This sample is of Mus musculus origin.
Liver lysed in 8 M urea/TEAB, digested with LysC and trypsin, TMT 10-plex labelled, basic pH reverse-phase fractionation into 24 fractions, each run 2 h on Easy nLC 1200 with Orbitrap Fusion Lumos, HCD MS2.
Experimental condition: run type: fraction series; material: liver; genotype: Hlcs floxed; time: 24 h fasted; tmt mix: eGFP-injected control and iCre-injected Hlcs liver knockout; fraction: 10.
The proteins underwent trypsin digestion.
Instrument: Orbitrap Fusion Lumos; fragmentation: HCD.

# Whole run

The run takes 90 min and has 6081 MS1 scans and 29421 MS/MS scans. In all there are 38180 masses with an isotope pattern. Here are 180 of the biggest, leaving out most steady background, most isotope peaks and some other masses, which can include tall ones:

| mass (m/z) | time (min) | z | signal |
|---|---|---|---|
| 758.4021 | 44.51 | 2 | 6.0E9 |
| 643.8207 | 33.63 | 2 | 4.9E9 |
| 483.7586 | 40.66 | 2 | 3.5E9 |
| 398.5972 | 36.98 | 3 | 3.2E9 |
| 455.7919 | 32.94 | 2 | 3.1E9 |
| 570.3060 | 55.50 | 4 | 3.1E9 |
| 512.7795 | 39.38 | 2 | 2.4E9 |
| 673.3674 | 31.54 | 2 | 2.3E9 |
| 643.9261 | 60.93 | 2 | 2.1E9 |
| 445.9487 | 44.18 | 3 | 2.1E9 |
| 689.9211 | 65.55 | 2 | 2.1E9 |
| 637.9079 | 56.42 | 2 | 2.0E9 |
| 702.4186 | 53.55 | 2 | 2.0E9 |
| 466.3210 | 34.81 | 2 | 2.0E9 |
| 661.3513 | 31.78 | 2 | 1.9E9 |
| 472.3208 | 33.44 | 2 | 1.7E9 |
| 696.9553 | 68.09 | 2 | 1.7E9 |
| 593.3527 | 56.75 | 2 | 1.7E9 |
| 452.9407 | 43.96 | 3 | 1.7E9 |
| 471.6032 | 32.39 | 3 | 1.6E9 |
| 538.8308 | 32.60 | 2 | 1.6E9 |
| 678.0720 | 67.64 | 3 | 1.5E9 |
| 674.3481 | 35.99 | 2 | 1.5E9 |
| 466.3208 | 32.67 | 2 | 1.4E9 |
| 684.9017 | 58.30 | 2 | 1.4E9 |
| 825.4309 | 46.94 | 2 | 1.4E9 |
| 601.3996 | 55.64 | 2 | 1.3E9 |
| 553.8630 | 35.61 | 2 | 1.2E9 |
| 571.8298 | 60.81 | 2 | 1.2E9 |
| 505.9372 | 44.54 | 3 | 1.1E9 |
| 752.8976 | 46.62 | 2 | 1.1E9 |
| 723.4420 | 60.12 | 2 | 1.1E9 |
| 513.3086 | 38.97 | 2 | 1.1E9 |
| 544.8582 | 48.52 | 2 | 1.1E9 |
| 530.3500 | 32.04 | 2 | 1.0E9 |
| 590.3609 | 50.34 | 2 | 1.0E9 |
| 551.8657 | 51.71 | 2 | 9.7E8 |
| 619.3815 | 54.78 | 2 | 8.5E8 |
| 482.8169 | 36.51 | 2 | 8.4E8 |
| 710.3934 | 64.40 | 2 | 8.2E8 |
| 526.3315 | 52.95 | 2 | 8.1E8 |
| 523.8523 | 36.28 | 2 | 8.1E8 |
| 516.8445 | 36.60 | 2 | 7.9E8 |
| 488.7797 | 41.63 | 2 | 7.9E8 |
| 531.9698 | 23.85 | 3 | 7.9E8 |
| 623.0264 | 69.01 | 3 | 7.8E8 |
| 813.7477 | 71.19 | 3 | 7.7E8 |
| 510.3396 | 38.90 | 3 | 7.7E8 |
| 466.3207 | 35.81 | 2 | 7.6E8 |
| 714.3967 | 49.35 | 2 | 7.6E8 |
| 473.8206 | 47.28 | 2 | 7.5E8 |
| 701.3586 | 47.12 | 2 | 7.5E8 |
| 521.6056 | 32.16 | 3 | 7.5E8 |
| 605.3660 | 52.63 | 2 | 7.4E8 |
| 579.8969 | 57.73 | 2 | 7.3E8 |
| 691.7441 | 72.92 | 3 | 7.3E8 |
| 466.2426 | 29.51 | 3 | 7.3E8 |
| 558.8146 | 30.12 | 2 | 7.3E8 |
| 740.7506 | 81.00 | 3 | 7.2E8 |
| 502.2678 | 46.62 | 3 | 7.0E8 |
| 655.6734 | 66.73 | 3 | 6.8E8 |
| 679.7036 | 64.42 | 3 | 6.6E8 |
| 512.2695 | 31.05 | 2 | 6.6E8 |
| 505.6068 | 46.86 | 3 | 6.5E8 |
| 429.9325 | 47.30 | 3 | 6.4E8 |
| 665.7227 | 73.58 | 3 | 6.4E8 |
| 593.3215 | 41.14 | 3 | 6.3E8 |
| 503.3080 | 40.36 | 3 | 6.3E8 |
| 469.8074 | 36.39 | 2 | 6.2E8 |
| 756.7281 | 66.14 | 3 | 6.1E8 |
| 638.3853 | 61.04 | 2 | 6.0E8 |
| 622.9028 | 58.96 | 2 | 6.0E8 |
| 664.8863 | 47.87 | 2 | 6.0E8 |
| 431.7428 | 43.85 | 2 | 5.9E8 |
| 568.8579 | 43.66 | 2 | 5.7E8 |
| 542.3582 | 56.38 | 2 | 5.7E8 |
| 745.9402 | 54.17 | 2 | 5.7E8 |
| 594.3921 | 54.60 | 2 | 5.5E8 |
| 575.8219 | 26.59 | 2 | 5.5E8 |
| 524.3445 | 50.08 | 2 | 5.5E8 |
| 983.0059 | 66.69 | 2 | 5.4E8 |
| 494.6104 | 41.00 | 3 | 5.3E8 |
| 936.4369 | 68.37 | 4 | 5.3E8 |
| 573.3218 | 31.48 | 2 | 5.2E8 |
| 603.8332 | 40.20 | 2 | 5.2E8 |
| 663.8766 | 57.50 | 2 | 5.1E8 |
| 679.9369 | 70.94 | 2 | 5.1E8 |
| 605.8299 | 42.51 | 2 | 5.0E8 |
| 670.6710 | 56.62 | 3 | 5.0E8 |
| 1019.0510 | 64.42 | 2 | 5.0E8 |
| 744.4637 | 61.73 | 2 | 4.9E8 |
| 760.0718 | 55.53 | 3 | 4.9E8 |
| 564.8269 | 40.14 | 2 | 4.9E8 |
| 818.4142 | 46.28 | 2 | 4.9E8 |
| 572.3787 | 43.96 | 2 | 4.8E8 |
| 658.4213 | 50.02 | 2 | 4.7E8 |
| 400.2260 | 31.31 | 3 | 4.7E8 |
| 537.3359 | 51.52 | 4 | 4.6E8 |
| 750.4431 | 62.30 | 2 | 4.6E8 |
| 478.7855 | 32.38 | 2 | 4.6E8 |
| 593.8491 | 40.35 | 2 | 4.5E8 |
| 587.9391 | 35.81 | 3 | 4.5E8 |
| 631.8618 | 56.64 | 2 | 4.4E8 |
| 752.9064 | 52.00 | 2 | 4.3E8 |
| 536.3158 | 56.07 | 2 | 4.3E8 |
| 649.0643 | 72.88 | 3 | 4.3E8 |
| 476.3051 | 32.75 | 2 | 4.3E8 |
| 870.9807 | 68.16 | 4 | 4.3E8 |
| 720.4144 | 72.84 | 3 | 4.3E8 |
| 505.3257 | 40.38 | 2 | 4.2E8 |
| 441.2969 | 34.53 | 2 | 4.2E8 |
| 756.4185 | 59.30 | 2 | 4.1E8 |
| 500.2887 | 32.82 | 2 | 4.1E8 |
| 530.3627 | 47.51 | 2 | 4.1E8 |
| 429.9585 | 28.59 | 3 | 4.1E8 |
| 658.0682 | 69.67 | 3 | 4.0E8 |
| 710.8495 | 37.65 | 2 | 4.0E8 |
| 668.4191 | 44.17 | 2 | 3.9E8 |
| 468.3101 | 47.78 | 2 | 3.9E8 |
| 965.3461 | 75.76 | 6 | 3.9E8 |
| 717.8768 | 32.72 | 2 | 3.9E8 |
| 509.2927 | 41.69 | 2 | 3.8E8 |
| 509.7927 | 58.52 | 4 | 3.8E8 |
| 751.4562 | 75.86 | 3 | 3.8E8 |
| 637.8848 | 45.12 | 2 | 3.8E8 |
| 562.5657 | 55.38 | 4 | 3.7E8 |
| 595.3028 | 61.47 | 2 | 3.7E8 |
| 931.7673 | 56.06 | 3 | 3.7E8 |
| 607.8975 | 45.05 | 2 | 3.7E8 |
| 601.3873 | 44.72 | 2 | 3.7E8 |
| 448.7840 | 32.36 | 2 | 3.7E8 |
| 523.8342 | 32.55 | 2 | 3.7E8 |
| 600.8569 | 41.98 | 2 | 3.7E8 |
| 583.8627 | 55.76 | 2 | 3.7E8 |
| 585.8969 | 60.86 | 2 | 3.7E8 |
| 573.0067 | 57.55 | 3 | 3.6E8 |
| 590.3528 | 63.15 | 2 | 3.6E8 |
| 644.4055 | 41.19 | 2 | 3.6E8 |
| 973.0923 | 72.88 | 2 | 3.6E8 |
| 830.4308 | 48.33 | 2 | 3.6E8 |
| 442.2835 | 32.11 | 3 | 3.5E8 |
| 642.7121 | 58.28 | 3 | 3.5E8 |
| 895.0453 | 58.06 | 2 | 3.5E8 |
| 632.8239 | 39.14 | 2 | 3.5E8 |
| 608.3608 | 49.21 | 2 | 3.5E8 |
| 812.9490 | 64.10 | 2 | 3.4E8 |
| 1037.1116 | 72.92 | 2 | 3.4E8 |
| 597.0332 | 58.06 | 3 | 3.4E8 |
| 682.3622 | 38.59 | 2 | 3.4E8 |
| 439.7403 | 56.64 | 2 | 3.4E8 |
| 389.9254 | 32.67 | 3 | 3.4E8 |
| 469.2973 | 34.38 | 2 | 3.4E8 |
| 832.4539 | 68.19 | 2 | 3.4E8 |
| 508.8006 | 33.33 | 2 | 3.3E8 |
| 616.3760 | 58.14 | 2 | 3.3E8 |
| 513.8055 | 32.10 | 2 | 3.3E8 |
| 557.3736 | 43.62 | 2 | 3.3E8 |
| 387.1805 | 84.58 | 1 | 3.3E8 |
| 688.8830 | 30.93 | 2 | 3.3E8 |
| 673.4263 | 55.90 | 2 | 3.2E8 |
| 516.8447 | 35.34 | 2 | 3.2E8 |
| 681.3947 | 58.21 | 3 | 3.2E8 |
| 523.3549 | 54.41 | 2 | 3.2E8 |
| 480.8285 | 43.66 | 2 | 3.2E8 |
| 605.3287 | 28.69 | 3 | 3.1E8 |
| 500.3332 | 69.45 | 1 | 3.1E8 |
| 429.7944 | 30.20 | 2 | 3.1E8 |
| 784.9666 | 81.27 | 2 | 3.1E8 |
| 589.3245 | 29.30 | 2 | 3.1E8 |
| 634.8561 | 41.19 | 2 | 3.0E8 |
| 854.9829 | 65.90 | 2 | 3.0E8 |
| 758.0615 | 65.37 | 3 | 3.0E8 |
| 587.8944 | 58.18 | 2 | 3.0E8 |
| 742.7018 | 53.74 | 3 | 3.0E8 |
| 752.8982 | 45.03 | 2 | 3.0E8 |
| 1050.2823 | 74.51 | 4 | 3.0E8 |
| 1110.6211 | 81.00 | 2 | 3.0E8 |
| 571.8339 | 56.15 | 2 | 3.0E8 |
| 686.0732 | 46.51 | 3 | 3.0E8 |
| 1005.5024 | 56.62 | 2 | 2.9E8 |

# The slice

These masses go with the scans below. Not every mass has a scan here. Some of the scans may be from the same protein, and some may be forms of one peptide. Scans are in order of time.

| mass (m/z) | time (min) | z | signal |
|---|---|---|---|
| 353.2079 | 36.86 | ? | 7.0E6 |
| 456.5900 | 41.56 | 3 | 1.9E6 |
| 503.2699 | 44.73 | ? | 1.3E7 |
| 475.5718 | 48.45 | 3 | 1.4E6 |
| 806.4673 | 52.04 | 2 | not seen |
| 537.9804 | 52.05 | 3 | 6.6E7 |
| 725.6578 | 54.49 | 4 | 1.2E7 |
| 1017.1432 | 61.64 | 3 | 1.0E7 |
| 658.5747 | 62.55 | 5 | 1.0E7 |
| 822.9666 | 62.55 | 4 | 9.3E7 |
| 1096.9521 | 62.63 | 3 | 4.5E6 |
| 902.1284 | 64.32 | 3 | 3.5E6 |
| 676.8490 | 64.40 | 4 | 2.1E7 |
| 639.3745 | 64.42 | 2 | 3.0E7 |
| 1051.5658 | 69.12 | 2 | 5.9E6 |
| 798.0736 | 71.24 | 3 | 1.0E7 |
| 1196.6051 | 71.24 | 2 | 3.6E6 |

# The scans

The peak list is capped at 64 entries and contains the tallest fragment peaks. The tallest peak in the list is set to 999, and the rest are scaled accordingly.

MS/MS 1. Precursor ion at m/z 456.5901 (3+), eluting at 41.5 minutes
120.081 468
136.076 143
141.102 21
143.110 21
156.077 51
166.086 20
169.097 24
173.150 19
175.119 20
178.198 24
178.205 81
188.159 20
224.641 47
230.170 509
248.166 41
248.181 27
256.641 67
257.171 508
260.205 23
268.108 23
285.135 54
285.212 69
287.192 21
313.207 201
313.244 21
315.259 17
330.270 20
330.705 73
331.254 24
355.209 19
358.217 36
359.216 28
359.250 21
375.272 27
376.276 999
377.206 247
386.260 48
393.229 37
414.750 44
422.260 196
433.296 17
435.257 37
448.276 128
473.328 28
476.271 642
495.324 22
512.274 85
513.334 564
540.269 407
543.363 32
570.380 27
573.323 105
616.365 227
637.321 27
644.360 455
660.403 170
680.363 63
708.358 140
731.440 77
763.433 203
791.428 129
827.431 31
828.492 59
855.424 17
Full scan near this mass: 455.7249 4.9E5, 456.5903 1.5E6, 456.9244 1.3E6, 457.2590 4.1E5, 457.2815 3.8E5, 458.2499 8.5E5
Ranking:
  [TMT6plex]-M[Oxidation]YPAFHK[TMT6plex] (99%)
From: L-gulonolactone oxidase (Gulo, P58710)
Assignments:
| m/z | ion |
|---|---|
| 376.276 | y1 |
| 476.271 | b2-CH4SO |
| 513.334 | y2 |
| 230.170 | whole tag |
| 257.171 | y2++ |
| 120.081 | immonium F |
| 644.360 | b4-CH4SO |
| 540.269 | b2 |
| 377.206 | b1 |
| 660.403 | y3 |
| 136.076 | immonium Y |
| 708.358 | b4 |
| 791.428 | b5-CH4SO |
| 573.323 | b3-CH4SO |
| 512.274 | a2 |
| 731.440 | y4 |
| 330.705 | y3++ |
| 680.363 | a4 |
| 828.492 | y5 |
| 285.135 | FH internal |
| 414.750 | y5++ |
| 435.257 | precursor-CH4SO+++ |
| 827.431 | a5 |
| 637.321 | b3 |
| 169.097 | PA internal |
| 495.324 | y2-H2O |
| 141.102 | PA-CO internal |
| 359.250 | y1-NH3 |
| 855.424 | b5 |

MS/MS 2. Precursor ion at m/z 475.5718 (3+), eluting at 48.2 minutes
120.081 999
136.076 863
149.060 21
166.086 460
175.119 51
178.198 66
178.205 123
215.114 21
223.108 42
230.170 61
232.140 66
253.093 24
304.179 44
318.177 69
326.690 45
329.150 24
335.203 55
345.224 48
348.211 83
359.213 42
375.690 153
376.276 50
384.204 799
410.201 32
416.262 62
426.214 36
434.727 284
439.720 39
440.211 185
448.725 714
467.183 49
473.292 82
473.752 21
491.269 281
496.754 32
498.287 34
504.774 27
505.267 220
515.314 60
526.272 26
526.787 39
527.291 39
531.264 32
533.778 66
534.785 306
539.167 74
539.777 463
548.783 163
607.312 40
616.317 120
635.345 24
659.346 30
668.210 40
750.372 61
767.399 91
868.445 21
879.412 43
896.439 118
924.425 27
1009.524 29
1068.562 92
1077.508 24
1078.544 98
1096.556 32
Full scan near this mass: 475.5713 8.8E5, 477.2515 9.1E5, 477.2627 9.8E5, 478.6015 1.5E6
Ranking:
  [TMT6plex]-ERHDELSYF (99%)
From: Cystatin-B (Cstb, Q62426)
Assignments:
| m/z | ion |
|---|---|
| 120.081 | immonium F |
| 136.076 | immonium Y |
| 384.204 | b4++ |
| 448.725 | b5++ |
| 539.777 | b7-H2O++ |
| 166.086 | y1 |
| 505.267 | b6++ |
| 440.211 | b5-NH3++ |
| 548.783 | b7++ |
| 375.690 | b4-NH3++ |
| 896.439 | b5 |
| 1078.544 | b7-H2O |
| 1068.562 | a7 |
| 767.399 | b4 |
| 318.177 | b3-NH3++ |
| 750.372 | b4-NH3 |
| 230.170 | whole tag |
| 515.314 | b2 |
| 326.690 | b3++ |
| 879.412 | b5-NH3 |
| 359.213 | b1 |
| 439.720 | b5-H2O++ |
| 498.287 | b2-NH3 |
| 496.754 | b6-NH3++ |
| 1096.556 | b7 |
| 1009.524 | b6 |
| 635.345 | b3-NH3 |
| 329.150 | y2 |
| 253.093 | HD internal |
| 868.445 | a5 |

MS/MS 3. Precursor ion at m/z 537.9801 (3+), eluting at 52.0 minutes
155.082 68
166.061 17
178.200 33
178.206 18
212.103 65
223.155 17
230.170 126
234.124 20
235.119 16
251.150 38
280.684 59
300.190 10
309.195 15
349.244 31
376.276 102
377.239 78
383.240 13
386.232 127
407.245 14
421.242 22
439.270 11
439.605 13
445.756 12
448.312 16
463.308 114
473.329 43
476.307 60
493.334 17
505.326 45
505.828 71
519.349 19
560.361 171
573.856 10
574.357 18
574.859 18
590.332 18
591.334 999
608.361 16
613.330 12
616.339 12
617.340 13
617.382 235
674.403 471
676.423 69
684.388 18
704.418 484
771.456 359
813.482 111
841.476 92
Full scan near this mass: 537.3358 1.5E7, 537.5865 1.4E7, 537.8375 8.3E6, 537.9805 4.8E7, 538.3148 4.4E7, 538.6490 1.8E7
Ranking:
  [TMT6plex]-FVDLHPGGPSK[TMT6plex] (99%)
From: Sulfite oxidase, mitochondrial (Suox, Q8R086)
Assignments:
| m/z | ion |
|---|---|
| 591.334 | b3 |
| 704.418 | b4 |
| 674.403 | y5 |
| 771.456 | y6 |
| 617.382 | y4 |
| 560.361 | y3 |
| 386.232 | y6++ |
| 230.170 | whole tag |
| 463.308 | y2 |
| 813.482 | a5 |
| 376.276 | y1 |
| 841.476 | b5 |
| 377.239 | b1 |
| 676.423 | a4 |
| 155.082 | PG internal |
| 212.103 | PGG internal |
| 476.307 | b2 |
| 280.684 | y3++ |
| 251.150 | LH internal |
| 349.244 | a1 |
| 421.242 | b5++ |
| 223.155 | y2-H2O++ |
| 448.312 | a2 |
| 235.119 | HP internal |
| 309.195 | y4++ |
| 445.756 | y7-H2O++ |
| 300.190 | y4-H2O++ |

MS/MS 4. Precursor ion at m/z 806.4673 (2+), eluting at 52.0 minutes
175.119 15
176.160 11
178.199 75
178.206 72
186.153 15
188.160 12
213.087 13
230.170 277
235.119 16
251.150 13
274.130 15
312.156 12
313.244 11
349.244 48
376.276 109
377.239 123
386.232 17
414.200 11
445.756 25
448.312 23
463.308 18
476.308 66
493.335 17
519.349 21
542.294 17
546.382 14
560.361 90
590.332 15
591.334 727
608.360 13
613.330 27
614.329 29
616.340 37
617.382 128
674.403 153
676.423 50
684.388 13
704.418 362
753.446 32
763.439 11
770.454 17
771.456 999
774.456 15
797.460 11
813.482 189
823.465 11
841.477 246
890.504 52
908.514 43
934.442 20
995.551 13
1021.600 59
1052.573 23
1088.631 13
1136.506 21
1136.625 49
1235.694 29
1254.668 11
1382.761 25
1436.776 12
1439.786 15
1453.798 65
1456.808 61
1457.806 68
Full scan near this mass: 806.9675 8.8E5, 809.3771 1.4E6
The same neutral mass as scan 3, at another charge and at about the same time. Shared peaks include that scan's b5, y1, y2, y3, y4, y5, y6 and y6++.
Ranking:
  [TMT6plex]-FVDLHPGGPSK[TMT6plex] (99%)
From: Sulfite oxidase, mitochondrial (Suox, Q8R086)
Assignments:
| m/z | ion |
|---|---|
| 771.456 | y6 |
| 591.334 | b3 |
| 704.418 | b4 |
| 230.170 | whole tag |
| 841.477 | b5 |
| 813.482 | a5 |
| 674.403 | y5 |
| 617.382 | y4 |
| 377.239 | b1 |
| 376.276 | y1 |
| 560.361 | y3 |
| 476.308 | b2 |
| 1021.600 | y8 |
| 890.504 | y7-H2O |
| 676.423 | a4 |
| 1136.625 | y9 |
| 349.244 | a1 |
| 908.514 | y7 |
| 753.446 | y6-H2O |
| 1235.694 | y10 |
| 445.756 | y7-H2O++ |
| 448.312 | a2 |
| 1052.573 | b8 |
| 463.308 | y2 |
| 386.232 | y6++ |
| 235.119 | HP internal |
| 995.551 | b7 |
| 251.150 | LH internal |
| 797.460 | precursor-H2O++ |
| 823.465 | b5-H2O |

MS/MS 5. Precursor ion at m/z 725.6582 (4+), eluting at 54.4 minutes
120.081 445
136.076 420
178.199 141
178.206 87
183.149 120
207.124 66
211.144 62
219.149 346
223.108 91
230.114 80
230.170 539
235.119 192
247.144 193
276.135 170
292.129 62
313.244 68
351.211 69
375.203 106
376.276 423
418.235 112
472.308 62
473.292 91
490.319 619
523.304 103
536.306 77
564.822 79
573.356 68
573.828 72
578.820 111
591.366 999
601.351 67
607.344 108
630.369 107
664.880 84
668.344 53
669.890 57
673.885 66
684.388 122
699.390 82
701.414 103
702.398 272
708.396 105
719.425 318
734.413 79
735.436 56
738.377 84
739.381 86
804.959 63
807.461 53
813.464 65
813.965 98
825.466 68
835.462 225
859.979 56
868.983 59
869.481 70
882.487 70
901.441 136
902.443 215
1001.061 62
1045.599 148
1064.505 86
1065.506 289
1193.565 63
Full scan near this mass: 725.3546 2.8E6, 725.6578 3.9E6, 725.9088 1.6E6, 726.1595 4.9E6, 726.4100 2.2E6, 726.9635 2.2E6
Ranking:
  VFQPLPHENK[TMT6plex]PLTLSSYQTNK[TMT6plex] (90%)
From: Cystatin-B (Cstb, Q62426)
Assignments:
| m/z | ion |
|---|---|
| 591.366 | y3 |
| 490.319 | y2 |
| 230.170 | whole tag |
| 120.081 | immonium F |
| 376.276 | y1 |
| 136.076 | immonium Y |
| 219.149 | a2 |
| 719.425 | y4 |
| 702.398 | y4-NH3 |
| 835.462 | PHENK[TMT6plex] internal |
| 247.144 | b2 |
| 235.119 | PH internal |
| 276.135 | FQ internal |
| 183.149 | PL-CO internal |
| 375.203 | b3 |
| 701.414 | y4-H2O |
| 473.292 | y2-NH3 |
| 230.114 | QT internal |
| 882.487 | y5 |
| 351.211 | y4-H2O++ |
| 573.356 | y3-H2O |
| 601.351 | ENK[TMT6plex] internal |
| 207.124 | PH-CO internal |
| 1001.061 | b16-NH3++ |
| 211.144 | PL internal |
| 472.308 | y2-H2O |
| 292.129 | YQ internal |

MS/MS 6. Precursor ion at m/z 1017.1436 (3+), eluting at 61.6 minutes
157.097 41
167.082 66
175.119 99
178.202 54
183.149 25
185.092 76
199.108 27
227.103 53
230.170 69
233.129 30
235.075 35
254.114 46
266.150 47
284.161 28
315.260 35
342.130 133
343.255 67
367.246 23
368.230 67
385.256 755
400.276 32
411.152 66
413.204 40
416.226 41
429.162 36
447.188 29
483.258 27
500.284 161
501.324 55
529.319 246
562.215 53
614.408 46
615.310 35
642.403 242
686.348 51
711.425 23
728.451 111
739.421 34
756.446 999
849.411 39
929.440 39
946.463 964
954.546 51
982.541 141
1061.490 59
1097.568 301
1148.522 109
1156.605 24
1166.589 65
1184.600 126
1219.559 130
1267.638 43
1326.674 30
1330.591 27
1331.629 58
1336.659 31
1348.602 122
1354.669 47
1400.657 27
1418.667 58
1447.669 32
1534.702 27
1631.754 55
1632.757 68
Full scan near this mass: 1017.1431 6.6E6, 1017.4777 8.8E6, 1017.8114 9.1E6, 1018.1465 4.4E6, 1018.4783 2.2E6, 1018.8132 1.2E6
Ranking:
  [TMT6plex]-IGELNPEDSM[Oxidation]SPSVEASDPYADDPIR (99%)
From: Sulfite oxidase, mitochondrial (Suox, Q8R086)
Assignments:
| m/z | ion |
|---|---|
| 756.446 | b5 |
| 946.463 | y8 |
| 385.256 | y3 |
| 1097.568 | b8 |
| 529.319 | b3 |
| 642.403 | b4 |
| 500.284 | y4 |
| 982.541 | b7 |
| 342.130 | PED internal |
| 1219.559 | y11 |
| 1184.600 | b9 |
| 1348.602 | y12 |
| 728.451 | a5 |
| 1148.522 | y10 |
| 175.119 | y1 |
| 185.092 | SP internal |
| 230.170 | whole tag |
| 1632.757 | y15 iso1 |
| 368.230 | y3-NH3 |
| 343.255 | b1 |
| 167.082 | SP-H2O internal |
| 1166.589 | b9-H2O |
| 1061.490 | y9 |
| 1418.667 | b11 |
| 1331.629 | b10 |
| 501.324 | a3 |
| 1631.754 | y15 |
| 227.103 | PE internal |
| 562.215 | PYADD internal |
| 954.546 | a7 |
| 686.348 | y6 |
| 1354.669 | b11-CH4SO |
| 266.150 | PSV-H2O internal |
| 614.408 | a4 |
| 1267.638 | b10-CH4SO |
| 157.097 | SP-CO internal |
| 413.204 | PSVE internal |
| 849.411 | y7 |
| 929.440 | y8-NH3 |
| 429.162 | PEDS internal |
| 235.075 | SM[Oxidation] internal |
| 315.260 | a1 |
| 615.310 | y5 |
| 739.421 | b5-NH3 |
| 400.276 | b2 |
| 1447.669 | y13 |
| 447.188 | DPYA internal |
| 284.161 | PSV internal |
| 199.108 | PE-CO internal |
| 1534.702 | y14 |
| 483.258 | y4-NH3 |
| 1330.591 | y12-H2O |
| 1400.657 | b11-H2O |
| 1156.605 | a9 |
| 367.246 | y3-H2O |

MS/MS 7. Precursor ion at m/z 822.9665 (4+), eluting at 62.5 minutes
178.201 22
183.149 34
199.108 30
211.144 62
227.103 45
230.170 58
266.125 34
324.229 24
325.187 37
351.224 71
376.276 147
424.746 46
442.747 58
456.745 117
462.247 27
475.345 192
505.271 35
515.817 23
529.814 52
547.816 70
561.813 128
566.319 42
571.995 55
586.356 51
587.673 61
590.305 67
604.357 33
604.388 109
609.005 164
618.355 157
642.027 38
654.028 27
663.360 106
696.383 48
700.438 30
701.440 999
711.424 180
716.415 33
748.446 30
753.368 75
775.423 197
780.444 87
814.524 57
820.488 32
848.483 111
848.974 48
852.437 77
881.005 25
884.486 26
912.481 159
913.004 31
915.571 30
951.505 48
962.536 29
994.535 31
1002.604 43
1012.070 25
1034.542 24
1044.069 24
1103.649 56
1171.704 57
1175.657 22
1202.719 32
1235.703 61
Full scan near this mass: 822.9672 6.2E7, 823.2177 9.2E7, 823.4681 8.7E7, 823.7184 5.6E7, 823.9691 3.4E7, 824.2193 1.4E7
Ranking:
  [TMT6plex]-M[Oxidation]IGLDHPLIPVQHQYVVTSTIPEVK[TMT6plex] (99%)
From: Dimethylglycine dehydrogenase, mitochondrial (Dmgdh, Q9DBT9)
Assignments:
| m/z | ion |
|---|---|
| 701.440 | y4 |
| 775.423 | b5 |
| 475.345 | y2 |
| 711.424 | b5-CH4SO |
| 609.005 | b14+++ |
| 912.481 | b6 |
| 618.355 | b9++ |
| 376.276 | y1 |
| 561.813 | b8++ |
| 456.745 | b6++ |
| 848.483 | b6-CH4SO |
| 604.388 | y3 |
| 663.360 | b15+++ |
| 780.444 | b12++ |
| 753.368 | PVQHQY internal |
| 351.224 | y4++ |
| 590.305 | PVQHQ internal |
| 211.144 | PL internal |
| 1235.703 | b9 |
| 230.170 | whole tag |
| 814.524 | y5 |
| 1171.704 | b9-CH4SO |
| 1103.649 | y8 |
| 696.383 | b16+++ |
| 848.974 | b13++ |
| 227.103 | PE internal |
| 1002.604 | y7 |
| 566.319 | b13+++ |
| 325.187 | PVQ internal |
| 505.271 | b7++ |
| 266.125 | QH internal |
| 183.149 | PL-CO internal |
| 716.415 | b11++ |
| 1202.719 | y9 |
| 994.535 | b15++ |
| 913.004 | b14++ |
| 915.571 | y6 |
| 199.108 | PE-CO internal |
| 462.247 | PVQH internal |
| 884.486 | a6 |
| 324.229 | PLI internal |
| 1044.069 | b16++ |

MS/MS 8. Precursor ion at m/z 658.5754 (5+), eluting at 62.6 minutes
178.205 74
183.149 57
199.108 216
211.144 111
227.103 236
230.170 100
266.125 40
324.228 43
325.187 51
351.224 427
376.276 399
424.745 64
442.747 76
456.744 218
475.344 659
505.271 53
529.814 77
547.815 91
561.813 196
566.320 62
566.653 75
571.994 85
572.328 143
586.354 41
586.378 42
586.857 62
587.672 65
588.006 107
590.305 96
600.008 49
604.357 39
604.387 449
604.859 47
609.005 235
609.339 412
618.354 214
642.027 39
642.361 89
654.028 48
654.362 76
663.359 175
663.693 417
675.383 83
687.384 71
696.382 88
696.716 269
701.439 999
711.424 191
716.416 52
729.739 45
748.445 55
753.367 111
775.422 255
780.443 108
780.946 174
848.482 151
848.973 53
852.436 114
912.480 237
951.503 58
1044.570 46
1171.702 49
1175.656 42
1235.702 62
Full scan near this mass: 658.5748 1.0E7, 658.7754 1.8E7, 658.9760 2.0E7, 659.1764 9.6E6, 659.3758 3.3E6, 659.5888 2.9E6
The same neutral mass as scan 7, in a different charge state and at about the same time. The peaks in common include that scan's b14+++, b15+++, b16+++, y1, y2, y3, y4 and y4++.
Ranking:
  [TMT6plex]-M[Oxidation]IGLDHPLIPVQHQYVVTSTIPEVK[TMT6plex] (99%)
From: Dimethylglycine dehydrogenase, mitochondrial (Dmgdh, Q9DBT9)
Assignments:
| m/z | ion |
|---|---|
| 701.439 | y4 |
| 475.344 | y2 |
| 604.387 | y3 |
| 351.224 | y4++ |
| 609.339 | b14+++ iso1 |
| 376.276 | y1 |
| 775.422 | b5 |
| 912.480 | b6 |
| 227.103 | PE internal |
| 609.005 | b14+++ |
| 456.744 | b6++ |
| 199.108 | PE-CO internal |
| 618.354 | b9++ |
| 561.813 | b8++ |
| 711.424 | b5-CH4SO |
| 663.359 | b15+++ |
| 780.946 | b12++ iso1 |
| 848.482 | b6-CH4SO |
| 211.144 | PL internal |
| 753.367 | PVQHQY internal |
| 780.443 | b12++ |
| 230.170 | whole tag |
| 590.305 | PVQHQ internal |
| 696.382 | b16+++ |
| 566.653 | b13+++ iso1 |
| 566.320 | b13+++ |
| 1235.702 | b9 |
| 183.149 | PL-CO internal |
| 505.271 | b7++ |
| 848.973 | b13++ |
| 716.416 | b11++ |
| 325.187 | PVQ internal |
| 1171.702 | b9-CH4SO |
| 324.228 | PLI internal |
| 586.378 | y3-H2O |
| 266.125 | QH internal |

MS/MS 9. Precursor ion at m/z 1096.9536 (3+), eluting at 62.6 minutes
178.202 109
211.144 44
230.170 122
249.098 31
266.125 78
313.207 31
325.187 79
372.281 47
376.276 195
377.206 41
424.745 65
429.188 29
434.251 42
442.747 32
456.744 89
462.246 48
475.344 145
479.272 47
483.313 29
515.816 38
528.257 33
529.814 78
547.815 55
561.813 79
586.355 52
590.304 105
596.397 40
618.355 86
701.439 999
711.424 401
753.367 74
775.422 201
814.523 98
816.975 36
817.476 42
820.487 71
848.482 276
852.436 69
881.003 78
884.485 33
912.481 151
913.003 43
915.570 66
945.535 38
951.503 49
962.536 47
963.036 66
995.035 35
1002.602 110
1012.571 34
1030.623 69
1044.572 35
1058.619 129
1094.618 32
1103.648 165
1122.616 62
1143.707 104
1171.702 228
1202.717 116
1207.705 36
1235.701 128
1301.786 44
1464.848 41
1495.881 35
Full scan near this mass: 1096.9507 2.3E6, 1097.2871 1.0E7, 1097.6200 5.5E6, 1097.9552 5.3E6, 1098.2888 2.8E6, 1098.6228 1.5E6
Same neutral mass as scan 8, in a different charge state and at about the same time. Recurring here: scan 8's b6, b6++, b8++, b9, b9++, y1, y2 and y4.
Ranking:
  [TMT6plex]-M[Oxidation]IGLDHPLIPVQHQYVVTSTIPEVK[TMT6plex] (99%)
From: Dimethylglycine dehydrogenase, mitochondrial (Dmgdh, Q9DBT9)
Assignments:
| m/z | ion |
|---|---|
| 701.439 | y4 |
| 711.424 | b5-CH4SO |
| 848.482 | b6-CH4SO |
| 1171.702 | b9-CH4SO |
| 775.422 | b5 |
| 376.276 | y1 |
| 1103.648 | y8 |
| 912.481 | b6 |
| 475.344 | y2 |
| 1058.619 | b8-CH4SO |
| 1235.701 | b9 |
| 230.170 | whole tag |
| 1202.717 | y9 |
| 1002.602 | y7 |
| 590.304 | PVQHQ internal |
| 814.523 | y5 |
| 456.744 | b6++ |
| 618.355 | b9++ |
| 561.813 | b8++ |
| 325.187 | PVQ internal |
| 266.125 | QH internal |
| 753.367 | PVQHQY internal |
| 915.570 | y6 |
| 1122.616 | b8 |
| 462.246 | PVQH internal |
| 211.144 | PL internal |
| 1301.786 | y10 |
| 913.003 | b14++ |
| 377.206 | b1 |
| 1464.848 | y11 |
| 596.397 | b4-CH4SO |
| 945.535 | b7-CH4SO |
| 1207.705 | a9 |
| 1495.881 | b12-CH4SO |
| 528.257 | HQYV internal |
| 884.485 | a6 |
| 1094.618 | a8 |
| 429.188 | HQY internal |
| 483.313 | b3-CH4SO |

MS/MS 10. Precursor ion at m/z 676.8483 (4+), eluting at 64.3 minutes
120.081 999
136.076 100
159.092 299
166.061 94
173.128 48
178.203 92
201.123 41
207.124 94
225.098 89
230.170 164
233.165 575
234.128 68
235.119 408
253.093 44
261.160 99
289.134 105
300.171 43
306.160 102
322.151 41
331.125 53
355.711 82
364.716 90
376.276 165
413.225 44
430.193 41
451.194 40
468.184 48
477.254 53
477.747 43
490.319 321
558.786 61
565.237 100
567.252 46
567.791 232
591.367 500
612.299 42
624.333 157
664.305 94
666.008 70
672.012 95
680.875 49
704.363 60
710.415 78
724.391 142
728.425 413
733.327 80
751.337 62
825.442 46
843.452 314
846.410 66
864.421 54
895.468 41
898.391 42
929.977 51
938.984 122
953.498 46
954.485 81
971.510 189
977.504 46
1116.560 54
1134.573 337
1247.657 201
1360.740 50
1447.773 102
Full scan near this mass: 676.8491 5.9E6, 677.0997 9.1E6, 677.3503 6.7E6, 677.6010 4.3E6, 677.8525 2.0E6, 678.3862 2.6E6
Ranking:
  FLWFPHSENVSIIYQDHTNK[TMT6plex] (99%)
From: L-gulonolactone oxidase (Gulo, P58710)
Assignments:
| m/z | ion |
|---|---|
| 120.081 | immonium F |
| 233.165 | a2 |
| 591.367 | y3 |
| 728.425 | y4 |
| 235.119 | PH internal |
| 1134.573 | y7 |
| 490.319 | y2 |
| 843.452 | y5 |
| 159.092 | immonium W |
| 567.791 | y7++ |
| 1247.657 | y8 |
| 971.510 | y6 |
| 376.276 | y1 |
| 230.170 | whole tag |
| 624.333 | y8++ |
| 724.391 | y10++ |
| 938.984 | y14++ |
| 1447.773 | y10 |
| 565.237 | PHSEN internal |
| 136.076 | immonium Y |
| 261.160 | b2 |
| 672.012 | y15+++ |
| 664.305 | b11-NH3++ |
| 207.124 | PH-CO internal |
| 364.716 | y4++ |
| 225.098 | HS internal |
| 355.711 | y4-H2O++ |
| 954.485 | y6-NH3 |
| 710.415 | y4-H2O |
| 558.786 | y7-H2O++ |
| 704.363 | y16+++ |
| 1116.560 | y7-H2O |
| 477.254 | y6-H2O++ |
| 331.125 | SEN internal |
| 929.977 | y14-H2O++ |
| 1360.740 | y9 |
| 680.875 | y9++ |
| 173.128 | SI-CO internal |
| 468.184 | HSEN internal |
| 825.442 | y5-H2O |
| 953.498 | y6-H2O |
| 253.093 | DH internal |
| 413.225 | y5-H2O++ |
| 300.171 | LW internal |
| 477.747 | y6-NH3++ |
| 895.468 | y13++ |
| 430.193 | SENV internal |
| 201.123 | SI internal |
| 322.151 | PHS internal |
| 451.194 | PHSE internal |

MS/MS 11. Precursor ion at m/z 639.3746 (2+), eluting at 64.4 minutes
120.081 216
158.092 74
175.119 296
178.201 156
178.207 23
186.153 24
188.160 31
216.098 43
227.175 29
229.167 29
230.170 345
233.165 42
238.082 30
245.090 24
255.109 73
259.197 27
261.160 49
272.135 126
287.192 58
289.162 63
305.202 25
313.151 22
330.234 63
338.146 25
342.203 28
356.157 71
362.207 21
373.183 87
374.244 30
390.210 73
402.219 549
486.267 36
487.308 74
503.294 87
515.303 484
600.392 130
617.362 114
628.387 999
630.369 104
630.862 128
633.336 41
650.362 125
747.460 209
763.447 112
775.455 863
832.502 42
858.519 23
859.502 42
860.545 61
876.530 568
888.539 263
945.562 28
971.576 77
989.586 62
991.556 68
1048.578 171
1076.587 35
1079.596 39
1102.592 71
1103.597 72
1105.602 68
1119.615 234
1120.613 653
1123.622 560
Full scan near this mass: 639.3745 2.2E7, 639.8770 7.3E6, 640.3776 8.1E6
Ranking:
  [TMT6plex]-GDLLFLTNR (99%)
From: Signal peptidase complex catalytic subunit SEC11A (Sec11a, Q9R0P6)
Assignments:
| m/z | ion |
|---|---|
| 628.387 | b4 |
| 775.455 | b5 |
| 876.530 | y7 |
| 402.219 | b2 |
| 515.303 | b3 |
| 230.170 | whole tag |
| 175.119 | y1 |
| 888.539 | b6 |
| 120.081 | immonium F |
| 747.460 | a5 |
| 600.392 | a4 |
| 630.862 | precursor-NH3++ |
| 272.135 | y2-NH3 |
| 650.362 | y5 |
| 763.447 | y6 |
| 630.369 | precursor-H2O++ |
| 503.294 | y4 |
| 373.183 | y3-NH3 |
| 971.576 | b7-H2O |
| 487.308 | a3 |
| 158.092 | y1-NH3 |
| 390.210 | y3 |
| 991.556 | y8 |
| 289.162 | y2 |
| 989.586 | b7 |
| 860.545 | a6 |
| 287.192 | b1 |
| 261.160 | LF internal |
| 216.098 | TN internal |
| 233.165 | LF-CO internal |
| 859.502 | y7-NH3 |
| 633.336 | y5-NH3 |
| 486.267 | y4-NH3 |
| 374.244 | LLF internal |
| 227.175 | LL internal |
| 342.203 | DLL internal |
| 259.197 | a1 |
| 858.519 | y7-H2O |
| 362.207 | FLT internal |

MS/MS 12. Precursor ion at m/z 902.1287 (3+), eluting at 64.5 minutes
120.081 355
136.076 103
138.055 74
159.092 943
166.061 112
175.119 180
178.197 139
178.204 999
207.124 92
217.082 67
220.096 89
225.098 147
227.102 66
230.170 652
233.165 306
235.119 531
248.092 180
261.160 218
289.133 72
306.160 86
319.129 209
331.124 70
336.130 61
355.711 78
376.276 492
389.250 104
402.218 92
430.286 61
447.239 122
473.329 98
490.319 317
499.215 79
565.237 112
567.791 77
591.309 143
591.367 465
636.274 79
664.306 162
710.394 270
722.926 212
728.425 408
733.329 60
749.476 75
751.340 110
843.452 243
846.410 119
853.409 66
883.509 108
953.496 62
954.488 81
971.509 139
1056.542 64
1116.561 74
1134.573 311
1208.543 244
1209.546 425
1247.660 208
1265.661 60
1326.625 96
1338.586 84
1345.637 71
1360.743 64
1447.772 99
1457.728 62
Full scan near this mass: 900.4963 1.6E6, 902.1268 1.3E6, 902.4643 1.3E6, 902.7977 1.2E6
Same neutral mass as scan 10, at another charge and at about the same time. Recurring here: that scan's y4, y5, y6, y7, y7++, y8, y9 and y10.
Ranking:
  FLWFPHSENVSIIYQDHTNK[TMT6plex] (99%)
From: L-gulonolactone oxidase (Gulo, P58710)
Assignments:
| m/z | ion |
|---|---|
| 159.092 | immonium W |
| 230.170 | whole tag |
| 235.119 | PH internal |
| 376.276 | y1 |
| 591.367 | y3 |
| 728.425 | y4 |
| 120.081 | immonium F |
| 490.319 | y2 |
| 1134.573 | y7 |
| 233.165 | a2 |
| 843.452 | y5 |
| 261.160 | b2 |
| 1247.660 | y8 |
| 664.306 | b11-NH3++ |
| 225.098 | HS internal |
| 971.509 | y6 |
| 447.239 | b3 |
| 565.237 | PHSEN internal |
| 136.076 | immonium Y |
| 1447.772 | y10 |
| 1326.625 | b11-H2O |
| 207.124 | PH-CO internal |
| 954.488 | y6-NH3 |
| 355.711 | y4-H2O++ |
| 567.791 | y7++ |
| 1116.561 | y7-H2O |
| 331.124 | SEN internal |
| 217.082 | SE internal |
| 1360.743 | y9 |
| 1457.728 | b12 |
| 953.496 | y6-H2O |

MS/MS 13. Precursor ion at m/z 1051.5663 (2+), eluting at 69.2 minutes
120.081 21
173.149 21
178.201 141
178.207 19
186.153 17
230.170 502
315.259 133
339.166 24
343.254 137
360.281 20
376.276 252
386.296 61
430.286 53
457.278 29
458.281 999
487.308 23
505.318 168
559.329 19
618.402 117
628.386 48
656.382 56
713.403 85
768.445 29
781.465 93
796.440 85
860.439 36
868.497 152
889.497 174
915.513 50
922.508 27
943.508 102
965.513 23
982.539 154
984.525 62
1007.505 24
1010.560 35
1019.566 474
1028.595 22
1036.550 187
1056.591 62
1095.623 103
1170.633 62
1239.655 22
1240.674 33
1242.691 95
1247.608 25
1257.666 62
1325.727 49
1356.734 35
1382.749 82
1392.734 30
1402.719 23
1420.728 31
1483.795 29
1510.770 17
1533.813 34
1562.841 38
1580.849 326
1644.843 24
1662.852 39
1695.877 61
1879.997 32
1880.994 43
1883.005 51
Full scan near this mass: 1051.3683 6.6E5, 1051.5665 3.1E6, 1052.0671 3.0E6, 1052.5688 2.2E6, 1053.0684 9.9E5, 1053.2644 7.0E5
Ranking:
  [TMT6plex]-LDPTGM[Oxidation]FLNSYLEK[TMT6plex] (99%)
From: L-gulonolactone oxidase (Gulo, P58710)
Assignments:
| m/z | ion |
|---|---|
| 458.281 | b2 |
| 230.170 | whole tag |
| 1019.566 | precursor-CH4SO++ |
| 1580.849 | y12-CH4SO |
| 376.276 | y1 |
| 505.318 | y2 |
| 982.539 | y6 |
| 868.497 | y5 |
| 343.254 | b1 |
| 315.259 | a1 |
| 618.402 | y3 |
| 1095.623 | y7 |
| 943.508 | b7-CH4SO |
| 1242.691 | y8 |
| 781.465 | y4 |
| 713.403 | b5 |
| 796.440 | b6-CH4SO |
| 1382.749 | y10-CH4SO |
| 1257.666 | b10-CH4SO |
| 1170.633 | b9-CH4SO |
| 1056.591 | b8-CH4SO |
| 1695.877 | y13-CH4SO |
| 656.382 | b4 |
| 430.286 | a2 |
| 1325.727 | y9-CH4SO |
| 628.386 | a4 |
| 1662.852 | b13-CH4SO |
| 860.439 | b6 |
| 1533.813 | b12-CH4SO |
| 1420.728 | b11-CH4SO |
| 1483.795 | y11-CH4SO |
| 1644.843 | y12 |
| 1007.505 | b7 |
| 487.308 | y2-H2O |
| 965.513 | y6-NH3 |
| 120.081 | immonium F |

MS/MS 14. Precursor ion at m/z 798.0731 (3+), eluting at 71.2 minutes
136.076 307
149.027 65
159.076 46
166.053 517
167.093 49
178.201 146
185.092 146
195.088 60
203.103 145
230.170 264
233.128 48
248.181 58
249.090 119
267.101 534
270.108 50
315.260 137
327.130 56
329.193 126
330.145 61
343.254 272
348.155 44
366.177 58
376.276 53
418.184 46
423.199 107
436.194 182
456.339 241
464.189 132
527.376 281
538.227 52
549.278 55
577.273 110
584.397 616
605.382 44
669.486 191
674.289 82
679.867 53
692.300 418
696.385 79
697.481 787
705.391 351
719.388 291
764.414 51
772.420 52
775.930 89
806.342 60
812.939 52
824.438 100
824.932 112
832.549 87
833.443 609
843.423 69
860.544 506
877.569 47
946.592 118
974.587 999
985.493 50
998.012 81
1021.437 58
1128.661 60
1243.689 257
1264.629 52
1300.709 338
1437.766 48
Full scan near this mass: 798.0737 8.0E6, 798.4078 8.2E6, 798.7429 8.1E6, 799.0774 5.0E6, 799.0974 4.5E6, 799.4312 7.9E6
Ranking:
  [TMT6plex]-ILAGLYNPGDGHIDPYSLTM[Oxidation] (99%)
From: Dimethylglycine dehydrogenase, mitochondrial (Dmgdh, Q9DBT9)
Assignments:
| m/z | ion |
|---|---|
| 974.587 | b7 |
| 697.481 | b5 |
| 584.397 | b4 |
| 833.443 | b14++ |
| 267.101 | y2 |
| 166.053 | y1 |
| 860.544 | b6 |
| 1300.709 | b11 |
| 136.076 | immonium Y |
| 719.388 | b12++ |
| 527.376 | b3 |
| 343.254 | b1 |
| 230.170 | whole tag |
| 1243.689 | b10 |
| 456.339 | b2 |
| 669.486 | a5 |
| 203.103 | y2-CH4SO |
| 315.260 | a1 |
| 464.189 | PGDGH internal |
| 249.090 | y2-H2O |
| 946.592 | a7 |
| 824.932 | b14-NH3++ |
| 577.273 | PGDGHI internal |
| 423.199 | DGHI internal |
| 824.438 | b14-H2O++ |
| 775.930 | b13++ |
| 832.549 | a6 |
| 998.012 | b17-H2O++ |
| 330.145 | PYS-H2O internal |
| 1128.661 | b9 |
| 195.088 | GH internal |
| 366.177 | HID internal |
| 327.130 | PGDG internal |
| 270.108 | PGD internal |
| 167.093 | GH-CO internal |
| 1437.766 | b12 |
| 348.155 | PYS internal |

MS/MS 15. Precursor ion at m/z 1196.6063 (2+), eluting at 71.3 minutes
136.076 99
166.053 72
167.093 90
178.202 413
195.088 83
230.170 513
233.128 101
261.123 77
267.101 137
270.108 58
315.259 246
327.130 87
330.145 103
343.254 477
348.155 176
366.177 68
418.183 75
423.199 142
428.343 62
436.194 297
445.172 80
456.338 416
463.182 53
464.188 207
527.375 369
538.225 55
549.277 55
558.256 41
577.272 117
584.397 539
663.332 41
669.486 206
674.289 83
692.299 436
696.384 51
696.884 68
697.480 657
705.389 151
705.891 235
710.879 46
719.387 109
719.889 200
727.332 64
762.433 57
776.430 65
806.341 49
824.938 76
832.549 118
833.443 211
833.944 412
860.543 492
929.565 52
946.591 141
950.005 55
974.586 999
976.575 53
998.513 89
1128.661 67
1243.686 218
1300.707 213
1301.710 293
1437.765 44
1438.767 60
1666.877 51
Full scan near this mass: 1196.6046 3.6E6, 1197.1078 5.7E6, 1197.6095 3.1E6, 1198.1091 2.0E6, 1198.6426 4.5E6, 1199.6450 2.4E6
Same neutral mass as scan 14, at another charge and at about the same time. The peaks in common include scan 14's b9, b10, b11, b12, b12++, b14++, y1 and y2.
Ranking:
  [TMT6plex]-ILAGLYNPGDGHIDPYSLTM[Oxidation] (99%)
From: Dimethylglycine dehydrogenase, mitochondrial (Dmgdh, Q9DBT9)
Assignments:
| m/z | ion |
|---|---|
| 974.586 | b7 |
| 697.480 | b5 |
| 584.397 | b4 |
| 230.170 | whole tag |
| 860.543 | b6 |
| 343.254 | b1 |
| 456.338 | b2 |
| 833.944 | b14++ iso1 |
| 527.375 | b3 |
| 1301.710 | b11 iso1 |
| 315.259 | a1 |
| 1243.686 | b10 |
| 1300.707 | b11 |
| 833.443 | b14++ |
| 464.188 | PGDGH internal |
| 669.486 | a5 |
| 348.155 | PYS internal |
| 423.199 | DGHI internal |
| 946.591 | a7 |
| 267.101 | y2 |
| 832.549 | a6 |
| 577.272 | PGDGHI internal |
| 719.387 | b12++ |
| 330.145 | PYS-H2O internal |
| 233.128 | PY-CO internal |
| 136.076 | immonium Y |
| 167.093 | GH-CO internal |
| 998.513 | b17-NH3++ |
| 327.130 | PGDG internal |
| 195.088 | GH internal |
| 261.123 | PY internal |
| 166.053 | y1 |
| 366.177 | HID internal |
| 1128.661 | b9 |
| 727.332 | y6 |
| 428.343 | a2 |
| 1438.767 | b12 iso1 |
| 270.108 | PGD internal |
| 463.182 | DPYS internal |
| 710.879 | b12-NH3++ |
| 1437.765 | b12 |
| 663.332 | y6-CH4SO |

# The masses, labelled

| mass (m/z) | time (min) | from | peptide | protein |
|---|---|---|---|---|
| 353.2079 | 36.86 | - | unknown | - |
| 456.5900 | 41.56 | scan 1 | [TMT6plex]-M[Oxidation]YPAFHK[TMT6plex] | Gulo |
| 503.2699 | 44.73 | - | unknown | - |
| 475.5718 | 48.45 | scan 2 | [TMT6plex]-ERHDELSYF | Cstb |
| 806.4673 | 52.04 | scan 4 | [TMT6plex]-FVDLHPGGPSK[TMT6plex] | Suox |
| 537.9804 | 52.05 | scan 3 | [TMT6plex]-FVDLHPGGPSK[TMT6plex] | Suox |
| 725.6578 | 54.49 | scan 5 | VFQPLPHENK[TMT6plex]PLTLSSYQTNK[TMT6plex] | Cstb |
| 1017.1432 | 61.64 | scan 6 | [TMT6plex]-IGELNPEDSM[Oxidation]SPSVEASDPYADDPIR | Suox |
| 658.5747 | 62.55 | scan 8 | [TMT6plex]-M[Oxidation]IGLDHPLIPVQHQYVVTSTIPEVK[TMT6plex] | Dmgdh |
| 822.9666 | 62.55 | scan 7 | [TMT6plex]-M[Oxidation]IGLDHPLIPVQHQYVVTSTIPEVK[TMT6plex] | Dmgdh |
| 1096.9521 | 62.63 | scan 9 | [TMT6plex]-M[Oxidation]IGLDHPLIPVQHQYVVTSTIPEVK[TMT6plex] | Dmgdh |
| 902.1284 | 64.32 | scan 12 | FLWFPHSENVSIIYQDHTNK[TMT6plex] | Gulo |
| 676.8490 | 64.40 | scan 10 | FLWFPHSENVSIIYQDHTNK[TMT6plex] | Gulo |
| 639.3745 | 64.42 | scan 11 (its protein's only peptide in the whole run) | [TMT6plex]-GDLLFLTNR | Sec11a (rests on one peptide) |
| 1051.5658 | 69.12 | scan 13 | [TMT6plex]-LDPTGM[Oxidation]FLNSYLEK[TMT6plex] | Gulo |
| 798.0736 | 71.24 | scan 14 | [TMT6plex]-ILAGLYNPGDGHIDPYSLTM[Oxidation] | Dmgdh |
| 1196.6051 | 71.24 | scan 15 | [TMT6plex]-ILAGLYNPGDGHIDPYSLTM[Oxidation] | Dmgdh |

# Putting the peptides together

- Scans 1, 10, 12 and 13: 3 peptides of L-gulonolactone oxidase (Gulo, P58710). These scans cover residues 218-237, 410-416 and 424-437 of its 440 residues.
- Scans 2 and 5: 2 peptides of Cystatin-B (Cstb, Q62426). These scans cover residues 69-98 of its 98 residues.
- Scans 3, 4 and 6: 2 peptides of Sulfite oxidase, mitochondrial (Suox, Q8R086). These scans cover residues 115-125 and 158-183 of its 546 residues.
- Scans 7, 8, 9, 14 and 15: 2 peptides of Dimethylglycine dehydrogenase, mitochondrial (Dmgdh, Q9DBT9). These scans cover residues 174-193 and 251-275 of its 869 residues.